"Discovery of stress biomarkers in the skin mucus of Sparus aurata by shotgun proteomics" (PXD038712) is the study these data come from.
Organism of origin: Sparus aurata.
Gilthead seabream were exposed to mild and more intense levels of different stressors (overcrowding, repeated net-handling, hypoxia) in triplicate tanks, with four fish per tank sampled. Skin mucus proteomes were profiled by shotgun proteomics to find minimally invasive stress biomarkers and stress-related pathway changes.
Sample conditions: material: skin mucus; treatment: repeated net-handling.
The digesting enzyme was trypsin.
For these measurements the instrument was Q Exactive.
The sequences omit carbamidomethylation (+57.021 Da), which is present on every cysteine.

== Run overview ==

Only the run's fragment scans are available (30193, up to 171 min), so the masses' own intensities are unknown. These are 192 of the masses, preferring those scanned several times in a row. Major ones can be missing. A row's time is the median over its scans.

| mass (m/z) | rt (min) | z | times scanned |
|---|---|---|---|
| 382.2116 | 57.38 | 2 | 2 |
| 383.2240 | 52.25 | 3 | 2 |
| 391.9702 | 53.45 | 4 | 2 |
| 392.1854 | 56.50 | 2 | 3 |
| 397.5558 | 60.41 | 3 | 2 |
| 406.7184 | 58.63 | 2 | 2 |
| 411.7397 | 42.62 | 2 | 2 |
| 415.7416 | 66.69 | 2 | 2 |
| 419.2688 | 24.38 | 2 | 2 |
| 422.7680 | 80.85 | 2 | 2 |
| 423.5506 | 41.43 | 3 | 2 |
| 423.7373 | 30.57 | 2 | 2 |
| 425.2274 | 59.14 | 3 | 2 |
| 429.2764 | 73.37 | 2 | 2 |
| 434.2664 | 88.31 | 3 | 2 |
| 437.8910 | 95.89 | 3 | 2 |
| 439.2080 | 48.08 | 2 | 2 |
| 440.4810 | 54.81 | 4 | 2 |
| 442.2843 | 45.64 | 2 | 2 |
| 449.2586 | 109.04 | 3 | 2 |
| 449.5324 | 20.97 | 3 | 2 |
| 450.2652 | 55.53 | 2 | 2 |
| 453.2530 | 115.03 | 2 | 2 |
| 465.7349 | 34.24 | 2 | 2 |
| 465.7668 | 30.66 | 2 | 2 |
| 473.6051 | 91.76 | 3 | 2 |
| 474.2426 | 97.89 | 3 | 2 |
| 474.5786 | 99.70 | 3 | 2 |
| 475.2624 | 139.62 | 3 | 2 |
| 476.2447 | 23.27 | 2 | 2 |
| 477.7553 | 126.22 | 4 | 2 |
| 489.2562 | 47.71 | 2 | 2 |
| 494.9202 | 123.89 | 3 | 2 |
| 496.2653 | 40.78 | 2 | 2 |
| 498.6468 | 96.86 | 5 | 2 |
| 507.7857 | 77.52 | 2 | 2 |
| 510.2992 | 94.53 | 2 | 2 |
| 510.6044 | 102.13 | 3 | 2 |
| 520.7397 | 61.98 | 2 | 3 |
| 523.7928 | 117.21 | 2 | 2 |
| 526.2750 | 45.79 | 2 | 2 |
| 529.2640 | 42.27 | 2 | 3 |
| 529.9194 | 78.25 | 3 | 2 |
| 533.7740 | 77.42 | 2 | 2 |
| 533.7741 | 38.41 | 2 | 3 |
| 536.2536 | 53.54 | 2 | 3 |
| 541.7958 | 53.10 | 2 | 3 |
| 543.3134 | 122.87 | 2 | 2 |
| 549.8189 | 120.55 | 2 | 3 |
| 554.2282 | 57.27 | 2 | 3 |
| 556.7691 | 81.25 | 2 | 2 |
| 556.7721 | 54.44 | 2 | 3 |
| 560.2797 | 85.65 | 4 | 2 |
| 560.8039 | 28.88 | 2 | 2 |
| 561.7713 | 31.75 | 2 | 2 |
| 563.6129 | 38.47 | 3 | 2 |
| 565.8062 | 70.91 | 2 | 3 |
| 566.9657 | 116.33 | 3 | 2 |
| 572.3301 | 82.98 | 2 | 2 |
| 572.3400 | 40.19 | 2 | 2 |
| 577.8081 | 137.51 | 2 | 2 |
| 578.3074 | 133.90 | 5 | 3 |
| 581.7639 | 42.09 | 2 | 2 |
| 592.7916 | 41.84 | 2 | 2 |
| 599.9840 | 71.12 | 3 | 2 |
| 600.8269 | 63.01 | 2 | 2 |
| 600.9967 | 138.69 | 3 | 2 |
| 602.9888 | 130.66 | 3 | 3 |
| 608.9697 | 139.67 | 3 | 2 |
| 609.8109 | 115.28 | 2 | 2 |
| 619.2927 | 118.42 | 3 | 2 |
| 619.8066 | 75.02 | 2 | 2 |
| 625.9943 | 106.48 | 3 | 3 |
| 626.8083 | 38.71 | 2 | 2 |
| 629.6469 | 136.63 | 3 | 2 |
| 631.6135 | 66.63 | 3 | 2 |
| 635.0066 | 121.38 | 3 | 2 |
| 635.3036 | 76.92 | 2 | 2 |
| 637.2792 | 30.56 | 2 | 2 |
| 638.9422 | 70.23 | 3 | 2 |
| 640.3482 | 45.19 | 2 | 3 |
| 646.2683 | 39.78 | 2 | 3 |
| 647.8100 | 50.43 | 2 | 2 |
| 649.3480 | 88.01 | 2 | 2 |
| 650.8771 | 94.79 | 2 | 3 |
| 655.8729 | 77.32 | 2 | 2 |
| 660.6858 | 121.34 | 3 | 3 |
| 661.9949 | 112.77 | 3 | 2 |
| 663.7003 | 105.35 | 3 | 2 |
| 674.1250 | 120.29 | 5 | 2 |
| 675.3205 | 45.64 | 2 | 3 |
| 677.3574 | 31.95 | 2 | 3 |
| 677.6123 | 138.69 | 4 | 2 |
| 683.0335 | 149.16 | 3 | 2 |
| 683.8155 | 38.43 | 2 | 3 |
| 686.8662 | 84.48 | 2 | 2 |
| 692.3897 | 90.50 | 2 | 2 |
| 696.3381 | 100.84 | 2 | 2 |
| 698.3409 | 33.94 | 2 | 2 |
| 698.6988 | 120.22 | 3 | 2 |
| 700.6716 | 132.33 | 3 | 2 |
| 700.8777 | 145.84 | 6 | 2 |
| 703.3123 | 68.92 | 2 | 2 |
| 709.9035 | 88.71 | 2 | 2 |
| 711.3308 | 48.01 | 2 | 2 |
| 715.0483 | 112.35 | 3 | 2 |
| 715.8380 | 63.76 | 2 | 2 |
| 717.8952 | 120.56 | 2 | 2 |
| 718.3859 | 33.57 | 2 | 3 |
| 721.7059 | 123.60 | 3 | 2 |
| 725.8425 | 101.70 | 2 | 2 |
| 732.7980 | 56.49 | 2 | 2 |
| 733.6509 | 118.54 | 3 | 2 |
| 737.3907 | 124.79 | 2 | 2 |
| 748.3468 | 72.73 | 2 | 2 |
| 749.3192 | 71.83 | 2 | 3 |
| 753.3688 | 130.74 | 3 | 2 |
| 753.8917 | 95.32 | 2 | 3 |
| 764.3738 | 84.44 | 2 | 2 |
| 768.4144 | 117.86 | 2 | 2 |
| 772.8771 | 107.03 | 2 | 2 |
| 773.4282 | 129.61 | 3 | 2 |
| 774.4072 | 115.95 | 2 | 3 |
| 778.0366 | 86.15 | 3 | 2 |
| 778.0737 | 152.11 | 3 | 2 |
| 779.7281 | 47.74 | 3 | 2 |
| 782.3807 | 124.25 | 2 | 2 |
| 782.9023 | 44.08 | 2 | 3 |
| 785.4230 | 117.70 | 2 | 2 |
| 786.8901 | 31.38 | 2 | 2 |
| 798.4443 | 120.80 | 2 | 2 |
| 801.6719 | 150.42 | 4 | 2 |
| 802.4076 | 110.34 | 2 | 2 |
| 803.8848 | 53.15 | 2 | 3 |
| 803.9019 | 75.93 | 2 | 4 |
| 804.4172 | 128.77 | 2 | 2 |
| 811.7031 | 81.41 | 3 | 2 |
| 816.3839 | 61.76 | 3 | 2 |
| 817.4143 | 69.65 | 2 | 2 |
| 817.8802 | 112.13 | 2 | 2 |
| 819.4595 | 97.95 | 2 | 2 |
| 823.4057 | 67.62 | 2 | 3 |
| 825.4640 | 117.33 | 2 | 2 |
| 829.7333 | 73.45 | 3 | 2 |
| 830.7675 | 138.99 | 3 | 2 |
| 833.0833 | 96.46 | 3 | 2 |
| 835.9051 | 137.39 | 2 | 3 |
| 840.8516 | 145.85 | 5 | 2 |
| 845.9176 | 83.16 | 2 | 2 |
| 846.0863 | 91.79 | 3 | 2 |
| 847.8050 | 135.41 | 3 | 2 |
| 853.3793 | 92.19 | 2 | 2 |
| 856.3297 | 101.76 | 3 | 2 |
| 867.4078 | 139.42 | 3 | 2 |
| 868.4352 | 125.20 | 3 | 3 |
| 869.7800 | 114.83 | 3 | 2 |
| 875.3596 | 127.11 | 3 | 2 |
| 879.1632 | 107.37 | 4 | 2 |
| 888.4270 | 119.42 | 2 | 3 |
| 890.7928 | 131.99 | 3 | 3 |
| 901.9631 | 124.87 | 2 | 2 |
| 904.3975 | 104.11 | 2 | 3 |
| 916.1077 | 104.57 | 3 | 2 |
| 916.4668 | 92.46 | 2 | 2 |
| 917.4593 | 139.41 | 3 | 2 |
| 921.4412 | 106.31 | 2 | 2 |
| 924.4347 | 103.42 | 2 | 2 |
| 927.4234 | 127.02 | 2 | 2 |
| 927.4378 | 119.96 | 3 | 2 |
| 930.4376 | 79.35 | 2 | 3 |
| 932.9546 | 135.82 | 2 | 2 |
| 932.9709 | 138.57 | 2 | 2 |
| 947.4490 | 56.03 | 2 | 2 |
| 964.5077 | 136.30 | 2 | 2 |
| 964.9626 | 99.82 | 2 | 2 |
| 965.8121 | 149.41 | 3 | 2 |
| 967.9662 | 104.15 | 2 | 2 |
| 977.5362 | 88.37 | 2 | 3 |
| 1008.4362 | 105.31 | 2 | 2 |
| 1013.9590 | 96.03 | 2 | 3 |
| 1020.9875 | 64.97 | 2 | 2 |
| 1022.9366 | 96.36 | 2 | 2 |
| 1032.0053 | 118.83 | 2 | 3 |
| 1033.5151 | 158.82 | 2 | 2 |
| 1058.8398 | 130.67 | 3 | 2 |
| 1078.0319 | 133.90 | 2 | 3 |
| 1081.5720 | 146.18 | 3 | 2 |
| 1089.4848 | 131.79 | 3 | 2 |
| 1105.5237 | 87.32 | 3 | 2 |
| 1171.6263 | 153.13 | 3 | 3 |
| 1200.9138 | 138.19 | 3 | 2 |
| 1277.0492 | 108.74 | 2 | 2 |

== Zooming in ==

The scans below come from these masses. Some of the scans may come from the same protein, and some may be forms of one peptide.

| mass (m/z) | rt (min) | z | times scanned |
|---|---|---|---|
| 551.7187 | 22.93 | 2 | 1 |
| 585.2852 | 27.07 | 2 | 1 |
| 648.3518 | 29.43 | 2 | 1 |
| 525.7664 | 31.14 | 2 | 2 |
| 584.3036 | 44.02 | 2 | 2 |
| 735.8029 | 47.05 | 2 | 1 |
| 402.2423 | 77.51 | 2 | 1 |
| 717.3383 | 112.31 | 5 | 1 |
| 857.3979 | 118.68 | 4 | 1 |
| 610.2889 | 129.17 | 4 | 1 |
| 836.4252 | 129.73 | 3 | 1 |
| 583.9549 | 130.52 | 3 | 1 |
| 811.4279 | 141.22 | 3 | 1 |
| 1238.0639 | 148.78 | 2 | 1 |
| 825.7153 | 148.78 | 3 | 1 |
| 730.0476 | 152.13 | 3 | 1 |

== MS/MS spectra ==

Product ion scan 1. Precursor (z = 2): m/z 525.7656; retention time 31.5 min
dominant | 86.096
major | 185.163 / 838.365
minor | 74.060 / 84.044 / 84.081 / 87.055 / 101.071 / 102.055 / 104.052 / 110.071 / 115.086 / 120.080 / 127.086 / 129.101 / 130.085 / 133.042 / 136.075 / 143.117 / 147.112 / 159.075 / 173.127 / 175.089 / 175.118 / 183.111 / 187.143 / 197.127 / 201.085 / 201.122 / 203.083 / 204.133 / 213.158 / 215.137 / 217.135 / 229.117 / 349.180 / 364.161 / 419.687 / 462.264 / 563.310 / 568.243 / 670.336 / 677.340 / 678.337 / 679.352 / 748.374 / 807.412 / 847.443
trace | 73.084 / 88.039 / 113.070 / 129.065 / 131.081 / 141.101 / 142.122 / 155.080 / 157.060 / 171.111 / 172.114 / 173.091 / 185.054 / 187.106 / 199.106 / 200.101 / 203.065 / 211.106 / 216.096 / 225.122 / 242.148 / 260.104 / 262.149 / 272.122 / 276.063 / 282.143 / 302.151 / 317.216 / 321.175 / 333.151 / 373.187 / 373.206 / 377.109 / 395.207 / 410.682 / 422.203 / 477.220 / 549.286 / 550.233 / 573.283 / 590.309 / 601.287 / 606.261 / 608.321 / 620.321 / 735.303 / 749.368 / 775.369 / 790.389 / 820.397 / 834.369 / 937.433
Possible identities:
1. LVCDTISSR: very high
Source protein: Phosphotransferase (LOC115594786, A0A671VAV2)
Assignments:
86.096  L/I immonium
185.163  a2
838.365  y7
563.310  y5
678.337  y6
133.042  C(cam) immonium
175.118  y1
213.158  b2
74.060  T immonium
349.180  y3
462.264  y4
419.687  y7++
88.039  D immonium
377.109  internal CDT
410.682  y7-H2O++
937.433  y8
373.187  b3
262.149  y2

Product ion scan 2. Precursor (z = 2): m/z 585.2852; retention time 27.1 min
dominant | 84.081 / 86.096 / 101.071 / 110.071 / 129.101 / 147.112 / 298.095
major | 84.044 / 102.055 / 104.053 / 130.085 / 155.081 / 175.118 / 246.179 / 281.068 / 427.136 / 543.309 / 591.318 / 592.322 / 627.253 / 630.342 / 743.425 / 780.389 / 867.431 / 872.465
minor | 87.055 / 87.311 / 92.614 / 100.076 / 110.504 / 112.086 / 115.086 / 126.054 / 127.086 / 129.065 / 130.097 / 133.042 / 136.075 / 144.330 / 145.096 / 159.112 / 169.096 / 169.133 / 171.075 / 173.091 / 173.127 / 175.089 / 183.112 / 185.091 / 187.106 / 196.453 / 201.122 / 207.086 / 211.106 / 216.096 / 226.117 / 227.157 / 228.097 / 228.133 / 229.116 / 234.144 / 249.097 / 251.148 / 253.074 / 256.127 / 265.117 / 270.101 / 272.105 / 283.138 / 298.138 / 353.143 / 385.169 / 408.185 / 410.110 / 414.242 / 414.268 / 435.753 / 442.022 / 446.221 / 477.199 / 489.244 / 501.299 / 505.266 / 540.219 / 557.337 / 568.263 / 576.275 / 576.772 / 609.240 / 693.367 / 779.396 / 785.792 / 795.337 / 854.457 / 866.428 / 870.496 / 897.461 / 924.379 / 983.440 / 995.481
Possible identities:
1. CHELSPAEVK: very high
Source protein: Testin (TES, A0A671V1X9)
Assignments:
298.095  b2
147.112  y1
84.081  K-NH3 immonium
129.101  y1-H2O
86.096  L/I immonium
110.071  H immonium
427.136  b3
130.085  y1-NH3
246.179  y2
84.044  E-H2O immonium
872.465  y8
102.055  E immonium
627.253  b5
743.425  y7
630.342  y6
543.309  y5
924.379  b8
540.219  b4
298.138  internal PAE
505.266  y9++
576.772  precursor-NH3++
609.240  b5-H2O
576.275  precursor-H2O++
133.042  a1
854.457  y8-H2O
795.337  b7
270.101  a2
256.127  internal SPA
385.169  internal SPAE

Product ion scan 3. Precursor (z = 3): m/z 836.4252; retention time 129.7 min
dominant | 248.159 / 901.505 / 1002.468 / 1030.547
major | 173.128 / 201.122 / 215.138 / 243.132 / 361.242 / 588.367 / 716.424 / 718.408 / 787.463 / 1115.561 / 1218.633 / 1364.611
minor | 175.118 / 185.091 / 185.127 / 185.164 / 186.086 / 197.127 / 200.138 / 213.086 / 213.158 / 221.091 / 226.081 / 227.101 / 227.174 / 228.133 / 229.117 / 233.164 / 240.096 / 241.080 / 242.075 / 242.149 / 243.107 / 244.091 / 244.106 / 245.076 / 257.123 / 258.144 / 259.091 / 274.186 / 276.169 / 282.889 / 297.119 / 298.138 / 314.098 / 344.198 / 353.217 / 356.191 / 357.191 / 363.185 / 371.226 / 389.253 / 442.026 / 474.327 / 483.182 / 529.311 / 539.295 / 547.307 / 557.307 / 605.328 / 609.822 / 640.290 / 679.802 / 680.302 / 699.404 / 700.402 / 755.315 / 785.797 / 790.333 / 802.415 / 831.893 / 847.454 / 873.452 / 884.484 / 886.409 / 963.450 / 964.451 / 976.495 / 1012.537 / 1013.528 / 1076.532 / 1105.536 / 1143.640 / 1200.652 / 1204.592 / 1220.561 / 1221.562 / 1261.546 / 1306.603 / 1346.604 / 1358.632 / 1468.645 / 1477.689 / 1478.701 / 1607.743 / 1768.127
Possible identities:
1. KFISEIEEEDSGLENAQNILTK: very high
Source protein: Phosphotransferase (LOC115594786, A0A671VAV2)
Assignments:
901.505  y8
1030.547  y9
248.159  y2
1364.611  b12
361.242  y3
787.463  y7
588.367  y5
716.424  y6
718.408  b6
976.495  b8
847.454  b7
1013.528  y9-NH3
474.327  y4
1346.604  b12-H2O
389.253  b3
1105.536  b9
605.328  b5
1012.537  y9-H2O
1200.652  y11
1221.562  b10 isotope
1478.701  b13 isotope
1220.561  b10
1477.689  b13
700.402  b6-H2O
276.169  b2
886.409  y16-H2O++
356.191  internal QNI
258.144  internal SGL
699.404  y6-NH3
1143.640  y10
884.484  y8-NH3

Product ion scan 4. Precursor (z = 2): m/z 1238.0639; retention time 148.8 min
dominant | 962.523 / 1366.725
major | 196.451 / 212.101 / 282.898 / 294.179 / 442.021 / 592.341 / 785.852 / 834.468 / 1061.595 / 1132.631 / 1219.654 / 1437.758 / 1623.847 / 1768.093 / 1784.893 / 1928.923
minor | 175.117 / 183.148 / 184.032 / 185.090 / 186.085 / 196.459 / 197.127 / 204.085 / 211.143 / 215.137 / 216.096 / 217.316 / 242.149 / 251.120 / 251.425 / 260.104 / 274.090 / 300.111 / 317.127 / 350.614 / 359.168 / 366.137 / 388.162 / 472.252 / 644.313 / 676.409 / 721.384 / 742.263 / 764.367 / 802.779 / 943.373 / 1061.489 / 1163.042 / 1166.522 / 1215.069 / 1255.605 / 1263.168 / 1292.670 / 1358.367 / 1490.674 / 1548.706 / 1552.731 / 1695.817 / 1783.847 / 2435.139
Possible identities:
1. MQGACGSCWAFSAVGALEGQLFK: very high
Source protein: Cystein proteinase inhibitor protein salarin (CTSS, A0A671VG63)
Assignments:
962.523  y9
1366.725  y13
1219.654  y12
1437.758  y14
592.341  y5
294.179  y2
1623.847  y15
1132.631  y11
1061.595  y10
834.468  y7
1783.847  y16
721.384  y6
260.104  b2
317.127  b3
388.162  b4
242.149  internal GAL

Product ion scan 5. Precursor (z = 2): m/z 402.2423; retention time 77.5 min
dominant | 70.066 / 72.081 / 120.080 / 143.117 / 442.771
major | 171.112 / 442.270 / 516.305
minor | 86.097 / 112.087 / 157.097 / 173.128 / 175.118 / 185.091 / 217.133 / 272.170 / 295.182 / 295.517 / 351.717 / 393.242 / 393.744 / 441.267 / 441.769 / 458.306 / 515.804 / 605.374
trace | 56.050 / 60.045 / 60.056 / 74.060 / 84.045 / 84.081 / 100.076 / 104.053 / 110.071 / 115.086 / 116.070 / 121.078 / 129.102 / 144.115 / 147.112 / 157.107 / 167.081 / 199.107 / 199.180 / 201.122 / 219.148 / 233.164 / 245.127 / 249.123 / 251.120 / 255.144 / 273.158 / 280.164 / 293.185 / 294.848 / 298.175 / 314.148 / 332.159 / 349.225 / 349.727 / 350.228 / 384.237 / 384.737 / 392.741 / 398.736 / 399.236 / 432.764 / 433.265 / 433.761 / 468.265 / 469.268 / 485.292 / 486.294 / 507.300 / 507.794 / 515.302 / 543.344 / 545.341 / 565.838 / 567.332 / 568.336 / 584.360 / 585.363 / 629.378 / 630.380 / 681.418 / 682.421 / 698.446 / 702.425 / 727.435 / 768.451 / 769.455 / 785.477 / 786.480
Possible identities:
1. TPFGLIR: high
Source protein: Essential MCU regulator, mitochondrial (smdt1b, A0A671YK19)
Assignments:
70.066  P immonium
120.080  F immonium
171.112  a2
86.097  L/I immonium
175.118  y1
605.374  y5
351.717  y6++
458.306  y4
112.087  R-NH3 immonium
74.060  a1
199.107  b2
157.107  y1-H2O
702.425  y6

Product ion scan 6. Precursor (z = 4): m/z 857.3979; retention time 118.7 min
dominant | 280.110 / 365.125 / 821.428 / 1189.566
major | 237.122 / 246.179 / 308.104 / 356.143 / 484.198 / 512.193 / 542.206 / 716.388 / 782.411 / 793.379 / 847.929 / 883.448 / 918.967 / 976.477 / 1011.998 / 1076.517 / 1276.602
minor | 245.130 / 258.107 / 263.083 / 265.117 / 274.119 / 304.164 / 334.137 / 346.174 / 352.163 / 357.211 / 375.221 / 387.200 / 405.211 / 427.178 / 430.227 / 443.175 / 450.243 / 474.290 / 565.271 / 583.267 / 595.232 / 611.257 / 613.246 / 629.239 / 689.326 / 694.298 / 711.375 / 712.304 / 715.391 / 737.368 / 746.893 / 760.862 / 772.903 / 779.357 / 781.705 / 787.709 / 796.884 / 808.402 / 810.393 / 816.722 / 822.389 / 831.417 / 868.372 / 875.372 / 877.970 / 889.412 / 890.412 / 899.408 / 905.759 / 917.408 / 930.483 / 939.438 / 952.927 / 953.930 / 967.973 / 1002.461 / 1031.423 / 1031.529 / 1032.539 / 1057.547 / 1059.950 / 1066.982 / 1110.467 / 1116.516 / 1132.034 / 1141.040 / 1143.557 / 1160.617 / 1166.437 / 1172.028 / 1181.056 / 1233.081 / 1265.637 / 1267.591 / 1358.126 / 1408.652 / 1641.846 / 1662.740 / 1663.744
Possible identities:
1. CFGFVTYSSPEEADAAMAARPHTVDGNAVEVK: very high
Source protein: Heterogeneous nuclear ribonucleoprotein A0 (HNRNPA0, A0A671YDI5)
Assignments:
365.125  b3
280.110  a2
1189.566  y23++
793.379  y23+++
883.448  y17++
918.967  y18++
976.477  y19++
1011.998  y20++
847.929  y16++
308.104  b2
484.198  a4
237.122  internal TY-CO
356.143  internal PEE
512.193  b4
1076.517  y21++
716.388  y7
1276.602  y25++
782.411  y15++
542.206  internal PEEAD
246.179  y2
1233.081  y24++
265.117  internal TY
1141.040  y22++
611.257  b5
746.893  y14++
375.221  y3
712.304  b6
583.267  a5
694.298  b6-H2O
357.211  y3-H2O
1358.126  y26++
427.178  internal PEEA
274.119  internal AAM
1267.591  y25-H2O++
822.389  y24+++
1031.423  b9-H2O
1181.056  y23-NH3++
1265.637  y12
304.164  internal GFV
405.211  internal GFVT
443.175  internal SPEE
613.246  internal PEEADA
352.163  internal FGF
1032.539  y10 isotope
939.438  y27+++
1031.529  y10
1408.652  y27++
474.290  y4
905.759  y26+++
831.417  y8
967.973  y19-NH3++
1132.034  y22-H2O++
875.372  b7
930.483  y9
258.107  internal ADA
711.375  y13++

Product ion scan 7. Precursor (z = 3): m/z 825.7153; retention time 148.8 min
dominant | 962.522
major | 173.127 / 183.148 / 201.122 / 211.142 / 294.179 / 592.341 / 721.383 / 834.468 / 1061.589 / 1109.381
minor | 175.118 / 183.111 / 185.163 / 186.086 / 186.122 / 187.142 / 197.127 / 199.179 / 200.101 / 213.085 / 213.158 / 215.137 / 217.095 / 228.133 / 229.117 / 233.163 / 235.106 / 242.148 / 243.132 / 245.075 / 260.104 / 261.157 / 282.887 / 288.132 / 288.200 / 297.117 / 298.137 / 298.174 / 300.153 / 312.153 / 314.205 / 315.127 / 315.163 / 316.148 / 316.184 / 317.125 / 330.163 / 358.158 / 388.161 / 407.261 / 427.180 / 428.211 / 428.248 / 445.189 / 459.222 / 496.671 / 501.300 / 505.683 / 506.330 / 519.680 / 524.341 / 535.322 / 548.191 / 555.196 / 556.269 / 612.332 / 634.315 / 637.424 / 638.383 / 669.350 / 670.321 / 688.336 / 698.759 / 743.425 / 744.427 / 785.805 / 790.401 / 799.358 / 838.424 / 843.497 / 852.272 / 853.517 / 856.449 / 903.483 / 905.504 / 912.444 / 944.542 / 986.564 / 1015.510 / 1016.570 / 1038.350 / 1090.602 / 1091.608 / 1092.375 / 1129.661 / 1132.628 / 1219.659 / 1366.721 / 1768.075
The same neutral mass as scan 4, at another charge and at about the same time. Recurring here: scan 4's y5, y6, y7, y9, y10, y11, y12 and y13.
Possible identities:
1. MQGACGSCWAFSAVGALEGQLFK: very high
Source protein: Cystein proteinase inhibitor protein salarin (CTSS, A0A671VG63)
Assignments:
962.522  y9
592.341  y5
1061.589  y10
1109.381  b10
294.179  y2
721.383  y6
834.468  y7
905.504  y8
852.272  b8
1038.350  b9
242.148  internal GAL
1219.659  y12
407.261  y3
228.133  internal AVG
1366.721  y13
315.127  internal EGQ
260.104  b2
1132.628  y11
548.191  b5
315.163  internal SAVG
388.161  b4
535.322  y4
317.125  b3
428.211  internal LEGQ
300.153  internal LEG
297.117  internal EGQ-H2O

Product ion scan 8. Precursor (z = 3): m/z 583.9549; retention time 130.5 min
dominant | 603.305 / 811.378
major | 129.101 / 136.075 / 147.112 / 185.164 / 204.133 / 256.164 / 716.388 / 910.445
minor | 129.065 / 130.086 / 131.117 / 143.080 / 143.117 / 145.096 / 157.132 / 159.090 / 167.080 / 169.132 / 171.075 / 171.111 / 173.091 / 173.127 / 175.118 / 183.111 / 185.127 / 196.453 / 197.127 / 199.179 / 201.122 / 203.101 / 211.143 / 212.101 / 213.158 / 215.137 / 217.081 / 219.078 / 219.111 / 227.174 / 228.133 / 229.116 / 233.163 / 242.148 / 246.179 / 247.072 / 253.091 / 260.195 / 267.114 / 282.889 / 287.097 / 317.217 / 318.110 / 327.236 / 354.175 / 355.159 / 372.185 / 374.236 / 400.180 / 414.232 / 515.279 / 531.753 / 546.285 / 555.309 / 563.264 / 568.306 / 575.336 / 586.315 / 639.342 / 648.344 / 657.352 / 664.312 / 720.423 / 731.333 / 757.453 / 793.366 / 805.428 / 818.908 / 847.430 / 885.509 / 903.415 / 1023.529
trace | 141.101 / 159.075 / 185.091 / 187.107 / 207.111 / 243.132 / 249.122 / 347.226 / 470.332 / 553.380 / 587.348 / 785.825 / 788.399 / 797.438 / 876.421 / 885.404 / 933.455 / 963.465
Possible identities:
1. TAIQTAAMDMLGGDGIGK: very high
Source protein: Hydroxysteroid dehydrogenase-like protein 2 (HSDL2, A0A671W370)
Assignments:
603.305  y7
129.101  y1-H2O
204.133  y2
147.112  y1
716.388  y8
374.236  y4
130.086  y1-NH3
372.185  internal QTAA
173.091  b2
546.285  y6
657.352  b7
903.415  b9
287.097  internal GGDG
318.110  internal AMD
639.342  b7-H2O
145.096  a2
586.315  b6
515.279  b5
317.217  y3
414.232  b4
568.306  b6-H2O
847.430  y9
228.133  internal LGG
885.404  b9-H2O
187.107  y2-NH3
788.399  b8

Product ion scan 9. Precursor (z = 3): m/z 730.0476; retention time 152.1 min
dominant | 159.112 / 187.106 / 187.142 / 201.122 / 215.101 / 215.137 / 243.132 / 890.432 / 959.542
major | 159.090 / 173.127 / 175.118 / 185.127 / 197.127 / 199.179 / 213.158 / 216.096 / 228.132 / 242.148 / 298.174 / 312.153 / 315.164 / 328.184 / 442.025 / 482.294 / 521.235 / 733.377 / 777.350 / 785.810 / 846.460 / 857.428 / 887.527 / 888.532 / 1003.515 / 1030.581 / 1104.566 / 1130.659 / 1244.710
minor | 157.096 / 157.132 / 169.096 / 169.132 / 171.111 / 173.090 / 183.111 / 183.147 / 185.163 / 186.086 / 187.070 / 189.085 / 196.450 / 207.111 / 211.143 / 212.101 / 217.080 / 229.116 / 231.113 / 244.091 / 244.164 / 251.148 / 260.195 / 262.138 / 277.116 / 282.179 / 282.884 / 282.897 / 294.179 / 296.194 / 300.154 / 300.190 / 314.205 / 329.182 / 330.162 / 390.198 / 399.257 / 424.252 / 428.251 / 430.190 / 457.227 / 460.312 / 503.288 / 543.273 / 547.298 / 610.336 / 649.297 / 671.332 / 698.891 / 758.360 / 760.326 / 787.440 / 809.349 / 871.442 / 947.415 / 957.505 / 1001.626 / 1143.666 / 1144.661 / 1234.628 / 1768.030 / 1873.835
Possible identities:
1. SVQDLTNVVQTLLQQMQDK: very high
Source protein: Heat shock factor-binding protein 1 (HSBP1, A0A671UVU9)
Assignments:
187.106  b2
159.112  a2
890.432  y7
777.350  y6
1104.566  y9
1003.515  y8
315.164  b3
521.235  y4
857.428  b8
262.138  y2
760.326  y6-NH3
390.198  y3
169.096  b2-H2O
430.190  b4
758.360  b7
543.273  b5
649.297  y5
Another precursor seems to contribute: DVLEIGALWSILK, charge 2, m/z 728.92; its peaks: b2 215.101, y2 260.195, b3 328.184, b4 457.227, y4 460.312, y8 887.527

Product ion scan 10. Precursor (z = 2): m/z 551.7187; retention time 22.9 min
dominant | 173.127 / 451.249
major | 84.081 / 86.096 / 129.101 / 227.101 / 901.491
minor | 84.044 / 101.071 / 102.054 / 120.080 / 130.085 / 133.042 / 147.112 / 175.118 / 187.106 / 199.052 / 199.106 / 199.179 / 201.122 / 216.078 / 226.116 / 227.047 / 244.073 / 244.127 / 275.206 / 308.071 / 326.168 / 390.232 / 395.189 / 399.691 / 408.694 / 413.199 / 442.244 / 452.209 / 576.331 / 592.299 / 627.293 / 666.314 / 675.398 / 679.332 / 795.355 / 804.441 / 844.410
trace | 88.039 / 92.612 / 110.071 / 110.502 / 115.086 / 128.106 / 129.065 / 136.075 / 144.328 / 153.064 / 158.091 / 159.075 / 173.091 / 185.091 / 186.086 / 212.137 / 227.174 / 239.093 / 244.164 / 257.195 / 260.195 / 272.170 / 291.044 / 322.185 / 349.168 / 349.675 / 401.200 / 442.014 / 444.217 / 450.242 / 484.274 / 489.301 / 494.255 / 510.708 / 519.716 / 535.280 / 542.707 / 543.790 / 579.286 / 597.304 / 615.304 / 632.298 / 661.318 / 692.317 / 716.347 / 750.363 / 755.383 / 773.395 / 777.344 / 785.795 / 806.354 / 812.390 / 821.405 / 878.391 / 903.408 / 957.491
Possible identities:
1. CM(+15.99)ESEQFR: high
Source protein: Leukotriene A(4) hydrolase (LTA4H, A0A671UFN3)
Assignments:
795.355  y6
175.118  y1
101.071  Q immonium
666.314  y5
120.080  F immonium
133.042  a1
84.044  E-H2O immonium
244.073  b2-CH4SO
102.054  E immonium
308.071  b2
579.286  y4
322.185  y2
777.344  y6-H2O
542.707  precursor-H2O++
450.242  y3
158.091  y1-NH3
519.716  precursor-CH4SO++
878.391  y7-CH4SO
Another precursor seems to contribute: TVPEVSVDKK, charge 2, m/z 551.31; its peaks: y1 147.112, b2 201.122, y2 275.206, y3 390.232, y4 489.301, y5 576.331, y6 675.398, y7 804.441, y8 901.491

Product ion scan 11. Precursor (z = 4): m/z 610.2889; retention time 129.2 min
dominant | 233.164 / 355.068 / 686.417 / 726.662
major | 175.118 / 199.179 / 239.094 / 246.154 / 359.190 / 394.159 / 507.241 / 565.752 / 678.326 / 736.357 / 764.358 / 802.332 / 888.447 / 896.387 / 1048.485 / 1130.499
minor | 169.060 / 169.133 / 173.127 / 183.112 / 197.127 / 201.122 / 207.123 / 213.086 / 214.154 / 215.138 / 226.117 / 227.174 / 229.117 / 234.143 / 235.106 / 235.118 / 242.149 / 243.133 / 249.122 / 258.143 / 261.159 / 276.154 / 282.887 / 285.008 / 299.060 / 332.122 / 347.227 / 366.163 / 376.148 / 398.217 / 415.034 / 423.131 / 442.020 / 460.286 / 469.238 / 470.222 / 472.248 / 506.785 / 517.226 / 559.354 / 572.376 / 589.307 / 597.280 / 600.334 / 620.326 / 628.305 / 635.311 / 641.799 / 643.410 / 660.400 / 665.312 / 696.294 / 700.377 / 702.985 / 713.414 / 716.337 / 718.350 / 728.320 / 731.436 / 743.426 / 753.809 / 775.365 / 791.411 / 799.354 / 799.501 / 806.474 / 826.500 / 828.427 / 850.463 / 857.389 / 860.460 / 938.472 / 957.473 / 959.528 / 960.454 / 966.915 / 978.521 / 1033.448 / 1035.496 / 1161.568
Possible identities:
1. FLADRFVEGICPHCTYPEAR: very high
Source protein: Methionine--tRNA ligase, cytoplasmic (MARS1, A0A671Y775)
Assignments:
726.662  y18+++
233.164  a2
246.154  y2
896.387  y7
175.118  y1
1130.499  y9
565.752  y9++
736.357  y6
764.358  y19+++
472.248  y4
261.159  b2
517.226  y8++
1033.448  y8
718.350  y6-H2O
635.311  y5
702.985  y17+++

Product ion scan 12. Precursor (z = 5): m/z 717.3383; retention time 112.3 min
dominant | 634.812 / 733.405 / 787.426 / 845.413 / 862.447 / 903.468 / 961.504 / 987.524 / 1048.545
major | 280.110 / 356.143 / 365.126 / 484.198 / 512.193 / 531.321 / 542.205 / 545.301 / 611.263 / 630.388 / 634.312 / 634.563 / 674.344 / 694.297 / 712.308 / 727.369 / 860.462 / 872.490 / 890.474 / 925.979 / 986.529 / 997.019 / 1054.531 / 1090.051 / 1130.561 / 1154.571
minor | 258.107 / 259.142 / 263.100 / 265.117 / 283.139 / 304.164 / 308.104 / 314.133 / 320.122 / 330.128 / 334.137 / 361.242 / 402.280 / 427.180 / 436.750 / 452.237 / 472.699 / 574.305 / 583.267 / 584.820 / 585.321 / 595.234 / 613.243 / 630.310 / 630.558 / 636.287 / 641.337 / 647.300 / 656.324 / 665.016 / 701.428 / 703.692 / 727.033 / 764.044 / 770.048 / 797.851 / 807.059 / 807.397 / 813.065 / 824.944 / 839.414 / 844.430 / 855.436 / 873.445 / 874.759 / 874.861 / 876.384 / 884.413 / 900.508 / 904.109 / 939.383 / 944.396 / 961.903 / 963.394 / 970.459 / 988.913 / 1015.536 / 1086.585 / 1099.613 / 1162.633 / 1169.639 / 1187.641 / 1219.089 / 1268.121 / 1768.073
Against scan 6, the neutral mass is about 156.09 Da heavier. Shared peaks include scan 6's b2, b3, b4, b5 and b6. Moved by the same mass: scan 6's y2 to 402.280 (y3 here), y3 to 531.321 (y4 here), y4 to 630.388 (y5 here), y7 to 872.490 (y8 here), y8 to 987.524 (y9 here).
Possible identities:
1. CFGFVTYSSPEEADAAMAARPHTVDGNAVEVKR: very high
Source protein: Heterogeneous nuclear ribonucleoprotein A0 (HNRNPA0, A0A671YDI5)
Assignments:
845.413  y24+++
961.504  y18++
987.524  y9
925.979  y17++
1054.531  y20++
365.126  b3
860.462  y16++
280.110  a2
997.019  y19++
1090.051  y21++
1154.571  y22++
872.490  y8
531.321  y4
356.143  internal PEE
694.297  b6-H2O
712.308  b6
484.198  a4
512.193  b4
727.369  y21+++ isotope
542.205  internal PEEAD
630.388  y5
611.263  b5
770.048  y22+++
824.944  y15++
308.104  b2
727.033  y21+++
1219.089  y23++
258.107  internal ADA
583.267  a5
641.337  y18+++
1086.585  y10
701.428  y6
427.180  internal PEEA
330.128  internal EEA
1187.641  y11
613.243  internal PEEADA
944.396  b8-H2O
665.016  y19+++
304.164  internal GFV
813.065  y23+++
436.750  y8++
314.133  internal SPE
402.280  y3
265.117  internal TY

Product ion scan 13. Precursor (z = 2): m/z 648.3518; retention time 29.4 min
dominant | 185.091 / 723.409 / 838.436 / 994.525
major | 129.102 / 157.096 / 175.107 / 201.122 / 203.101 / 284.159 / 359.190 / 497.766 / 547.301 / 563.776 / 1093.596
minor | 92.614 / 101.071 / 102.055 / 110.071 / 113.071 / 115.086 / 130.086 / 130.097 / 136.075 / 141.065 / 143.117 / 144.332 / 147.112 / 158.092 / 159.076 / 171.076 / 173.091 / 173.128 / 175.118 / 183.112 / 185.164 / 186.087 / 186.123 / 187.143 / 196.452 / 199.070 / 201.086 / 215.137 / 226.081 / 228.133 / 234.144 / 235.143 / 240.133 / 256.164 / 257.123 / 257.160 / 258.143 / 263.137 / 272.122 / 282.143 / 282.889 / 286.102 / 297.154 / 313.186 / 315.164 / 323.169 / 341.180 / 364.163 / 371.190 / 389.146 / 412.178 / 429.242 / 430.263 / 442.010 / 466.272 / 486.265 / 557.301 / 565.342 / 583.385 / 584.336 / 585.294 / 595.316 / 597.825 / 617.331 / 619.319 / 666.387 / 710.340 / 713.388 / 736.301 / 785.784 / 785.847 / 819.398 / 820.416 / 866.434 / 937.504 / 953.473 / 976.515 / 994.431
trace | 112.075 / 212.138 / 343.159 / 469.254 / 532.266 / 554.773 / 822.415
Possible identities:
1. TTVGVDGTVYRK: very high
Source protein: Phosphotransferase (LOC115594786, A0A671VAV2)
Assignments:
994.525  y9
838.436  y7
723.409  y6
185.091  b2-H2O
203.101  b2
129.102  y1-H2O
175.107  a2
284.159  b3-H2O
547.301  y10++
157.096  internal VG
201.122  internal TV
497.766  y9++
359.190  b4
1093.596  y10
130.086  y1-NH3
147.112  y1
937.504  y8
597.825  y11++
258.143  internal TVG
136.075  Y immonium
173.128  internal TV-CO
240.133  internal TVG-H2O
976.515  y9-H2O
272.122  internal GVD
159.076  internal GT
371.190  internal VGVD
341.180  b4-H2O
183.112  internal TV-H2O
466.272  y3
256.164  internal VGV
666.387  y5
565.342  y4
235.143  internal VY-CO
141.065  internal GT-H2O
263.137  internal VY
469.254  y8++

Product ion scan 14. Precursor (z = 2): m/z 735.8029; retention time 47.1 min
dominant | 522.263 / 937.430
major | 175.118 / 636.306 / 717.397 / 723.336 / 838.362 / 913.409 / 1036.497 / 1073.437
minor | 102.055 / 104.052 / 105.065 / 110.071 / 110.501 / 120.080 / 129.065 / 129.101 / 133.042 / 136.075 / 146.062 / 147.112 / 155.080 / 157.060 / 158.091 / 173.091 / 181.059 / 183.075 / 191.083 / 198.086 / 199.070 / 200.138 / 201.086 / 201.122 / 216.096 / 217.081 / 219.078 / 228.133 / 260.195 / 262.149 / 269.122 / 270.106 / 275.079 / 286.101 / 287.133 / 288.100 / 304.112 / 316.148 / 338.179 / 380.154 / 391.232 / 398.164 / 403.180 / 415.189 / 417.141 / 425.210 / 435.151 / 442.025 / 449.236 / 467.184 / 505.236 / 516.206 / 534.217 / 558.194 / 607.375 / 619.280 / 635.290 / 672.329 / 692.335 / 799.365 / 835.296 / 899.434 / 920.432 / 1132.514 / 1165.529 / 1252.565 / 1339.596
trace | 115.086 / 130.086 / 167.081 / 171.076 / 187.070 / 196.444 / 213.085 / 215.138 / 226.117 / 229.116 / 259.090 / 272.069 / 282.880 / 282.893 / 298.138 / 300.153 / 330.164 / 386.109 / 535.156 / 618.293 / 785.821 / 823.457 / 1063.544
Possible identities:
1. (-17.03)-QASQCNYNPSYR: high
Source protein: Cystein proteinase inhibitor protein salarin (CTSS, A0A671VG63)
Assignments:
522.263  y4
636.306  y5
175.118  y1
913.409  y7
1073.437  y8
799.365  y6
338.179  y2
136.075  Y immonium
398.164  b4
835.296  b7
269.122  internal ASQ-H2O
505.236  y4-NH3
287.133  internal ASQ
425.210  y3
380.154  b4-H2O
270.106  b3
183.075  b2
133.042  C(cam) immonium
558.194  b5
619.280  y5-NH3
155.080  a2
158.091  y1-NH3
618.293  y5-H2O
Another precursor seems to contribute: MSSEVVDSNPYSR, charge 2, m/z 735.83; its peaks: b2 219.078, y2 262.149, b4 435.151, b5 534.217, y6 723.336, y7 838.362, y8 937.430, y9 1036.497, y11 1252.565, y12 1339.596

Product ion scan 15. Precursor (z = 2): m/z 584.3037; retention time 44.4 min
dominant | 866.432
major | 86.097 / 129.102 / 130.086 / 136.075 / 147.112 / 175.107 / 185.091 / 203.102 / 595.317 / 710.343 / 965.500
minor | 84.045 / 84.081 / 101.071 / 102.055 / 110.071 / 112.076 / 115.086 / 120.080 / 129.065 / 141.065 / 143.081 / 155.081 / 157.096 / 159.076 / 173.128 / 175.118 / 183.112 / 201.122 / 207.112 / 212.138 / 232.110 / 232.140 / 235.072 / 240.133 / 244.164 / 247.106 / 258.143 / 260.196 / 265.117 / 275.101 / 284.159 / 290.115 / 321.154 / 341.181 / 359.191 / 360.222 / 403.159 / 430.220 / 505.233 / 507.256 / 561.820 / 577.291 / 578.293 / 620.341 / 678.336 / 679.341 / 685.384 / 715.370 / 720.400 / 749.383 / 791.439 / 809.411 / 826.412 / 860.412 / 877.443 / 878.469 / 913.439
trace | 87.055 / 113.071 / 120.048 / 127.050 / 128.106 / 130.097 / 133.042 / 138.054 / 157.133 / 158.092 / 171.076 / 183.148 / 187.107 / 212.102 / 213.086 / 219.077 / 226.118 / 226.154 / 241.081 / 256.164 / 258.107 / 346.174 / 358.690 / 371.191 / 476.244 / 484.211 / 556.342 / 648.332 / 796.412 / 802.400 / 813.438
Compared with scan 13, this peptide measures about 128.10 Da lighter. Shared peaks include scan 13's b2 and b4. Shifted by that mass: that scan's y6 to 595.317 (y5 here), y7 to 710.343 (y6 here), y8 to 809.411 (y7 here), y9 to 866.432 (y8 here), y10 to 965.500 (y9 here).
Possible identities:
1. TTVGVDGTVYR: very high
Source protein: Phosphotransferase (LOC115594786, A0A671VAV2)
Assignments:
866.432  y8
710.343  y6
185.091  b2-H2O
595.317  y5
203.102  b2
136.075  Y immonium
175.107  a2
965.500  y9
175.118  y1
284.159  b3-H2O
809.411  y7
359.191  b4
258.143  internal TVG
578.293  y5-NH3
240.133  internal TVG-H2O
341.181  b4-H2O
321.154  y2-NH3
158.092  y1-NH3
256.164  internal VGV
371.191  internal VGVD
Another precursor seems to contribute: EYQELM(+15.99)NVK, charge 2, m/z 585.28; its peaks: y1 147.112, y3 360.222, y4 507.256, y5 620.341, y6 749.383, y7 877.443

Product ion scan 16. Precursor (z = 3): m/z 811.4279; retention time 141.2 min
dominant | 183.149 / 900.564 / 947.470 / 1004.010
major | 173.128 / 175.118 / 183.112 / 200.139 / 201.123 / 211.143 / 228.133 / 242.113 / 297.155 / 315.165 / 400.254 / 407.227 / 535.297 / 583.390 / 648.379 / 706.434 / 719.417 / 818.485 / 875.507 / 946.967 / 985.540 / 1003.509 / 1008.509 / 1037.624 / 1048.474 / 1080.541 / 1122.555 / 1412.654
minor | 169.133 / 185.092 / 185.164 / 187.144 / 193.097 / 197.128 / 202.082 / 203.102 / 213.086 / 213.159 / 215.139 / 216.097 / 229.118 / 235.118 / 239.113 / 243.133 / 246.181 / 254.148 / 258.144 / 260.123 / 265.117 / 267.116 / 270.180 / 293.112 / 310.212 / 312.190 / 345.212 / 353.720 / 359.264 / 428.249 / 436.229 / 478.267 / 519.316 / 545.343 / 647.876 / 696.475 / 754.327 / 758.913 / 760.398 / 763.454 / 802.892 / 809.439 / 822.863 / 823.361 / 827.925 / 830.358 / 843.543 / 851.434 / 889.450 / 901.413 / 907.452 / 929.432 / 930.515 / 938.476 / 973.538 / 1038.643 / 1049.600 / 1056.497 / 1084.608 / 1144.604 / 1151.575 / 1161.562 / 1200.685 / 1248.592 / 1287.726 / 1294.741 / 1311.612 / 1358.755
Possible identities:
1. INHAVLAVGYGTLNGQDYWLVK as its M+1 isotope: high
Source protein: Cystein proteinase inhibitor protein salarin (CTSS, A0A671VG63)
Assignments:
719.417  b7
1122.555  y9
648.379  b6
200.139  a2
535.297  b5
875.507  b9
818.485  b8
1008.509  y8
228.133  b2
246.181  y2
436.229  b4
545.343  y4
359.264  y3

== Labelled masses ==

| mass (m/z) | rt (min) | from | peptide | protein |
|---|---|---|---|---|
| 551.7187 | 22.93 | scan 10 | CM(+15.99)ESEQFR | LTA4H |
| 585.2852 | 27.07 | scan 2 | CHELSPAEVK | TES |
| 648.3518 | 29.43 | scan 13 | TTVGVDGTVYRK | Phosphotransferase (A0A671VAV2) |
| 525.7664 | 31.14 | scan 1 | LVCDTISSR | Phosphotransferase (A0A671VAV2) |
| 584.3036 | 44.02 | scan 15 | TTVGVDGTVYR | Phosphotransferase (A0A671VAV2) |
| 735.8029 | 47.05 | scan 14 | (-17.03)-QASQCNYNPSYR | CTSS |
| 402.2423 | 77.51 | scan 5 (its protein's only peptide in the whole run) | TPFGLIR | smdt1b (rests on one peptide) |
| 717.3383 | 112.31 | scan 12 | CFGFVTYSSPEEADAAMAARPHTVDGNAVEVKR | HNRNPA0 |
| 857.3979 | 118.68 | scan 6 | CFGFVTYSSPEEADAAMAARPHTVDGNAVEVK | HNRNPA0 |
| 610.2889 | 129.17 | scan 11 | FLADRFVEGICPHCTYPEAR | MARS1 |
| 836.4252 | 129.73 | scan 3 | KFISEIEEEDSGLENAQNILTK | Phosphotransferase (A0A671VAV2) |
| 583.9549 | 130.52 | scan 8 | TAIQTAAMDMLGGDGIGK | HSDL2 |
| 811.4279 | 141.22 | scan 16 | INHAVLAVGYGTLNGQDYWLVK as its M+1 isotope | CTSS |
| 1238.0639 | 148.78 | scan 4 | MQGACGSCWAFSAVGALEGQLFK | CTSS |
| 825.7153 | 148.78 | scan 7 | MQGACGSCWAFSAVGALEGQLFK | CTSS |
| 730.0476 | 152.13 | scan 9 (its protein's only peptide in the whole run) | SVQDLTNVVQTLLQQMQDK | HSBP1 (rests on one peptide) |

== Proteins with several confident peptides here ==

- Scans 1, 3, 13 and 15: 4 peptides of Phosphotransferase (LOC115594786, A0A671VAV2). These scans cover residues 305-326, 341-349 and 376-387 of its 455 residues.
- Scans 4, 7, 14 and 16: 3 peptides of Cystein proteinase inhibitor protein salarin (CTSS, A0A671VG63). These scans cover residues 151-173, 230-241 and 297-318 of its 352 residues.
- Scans 6 and 12: 2 peptides of Heterogeneous nuclear ribonucleoprotein A0 (HNRNPA0, A0A671YDI5). These scans cover residues 48-80 of its 194 residues.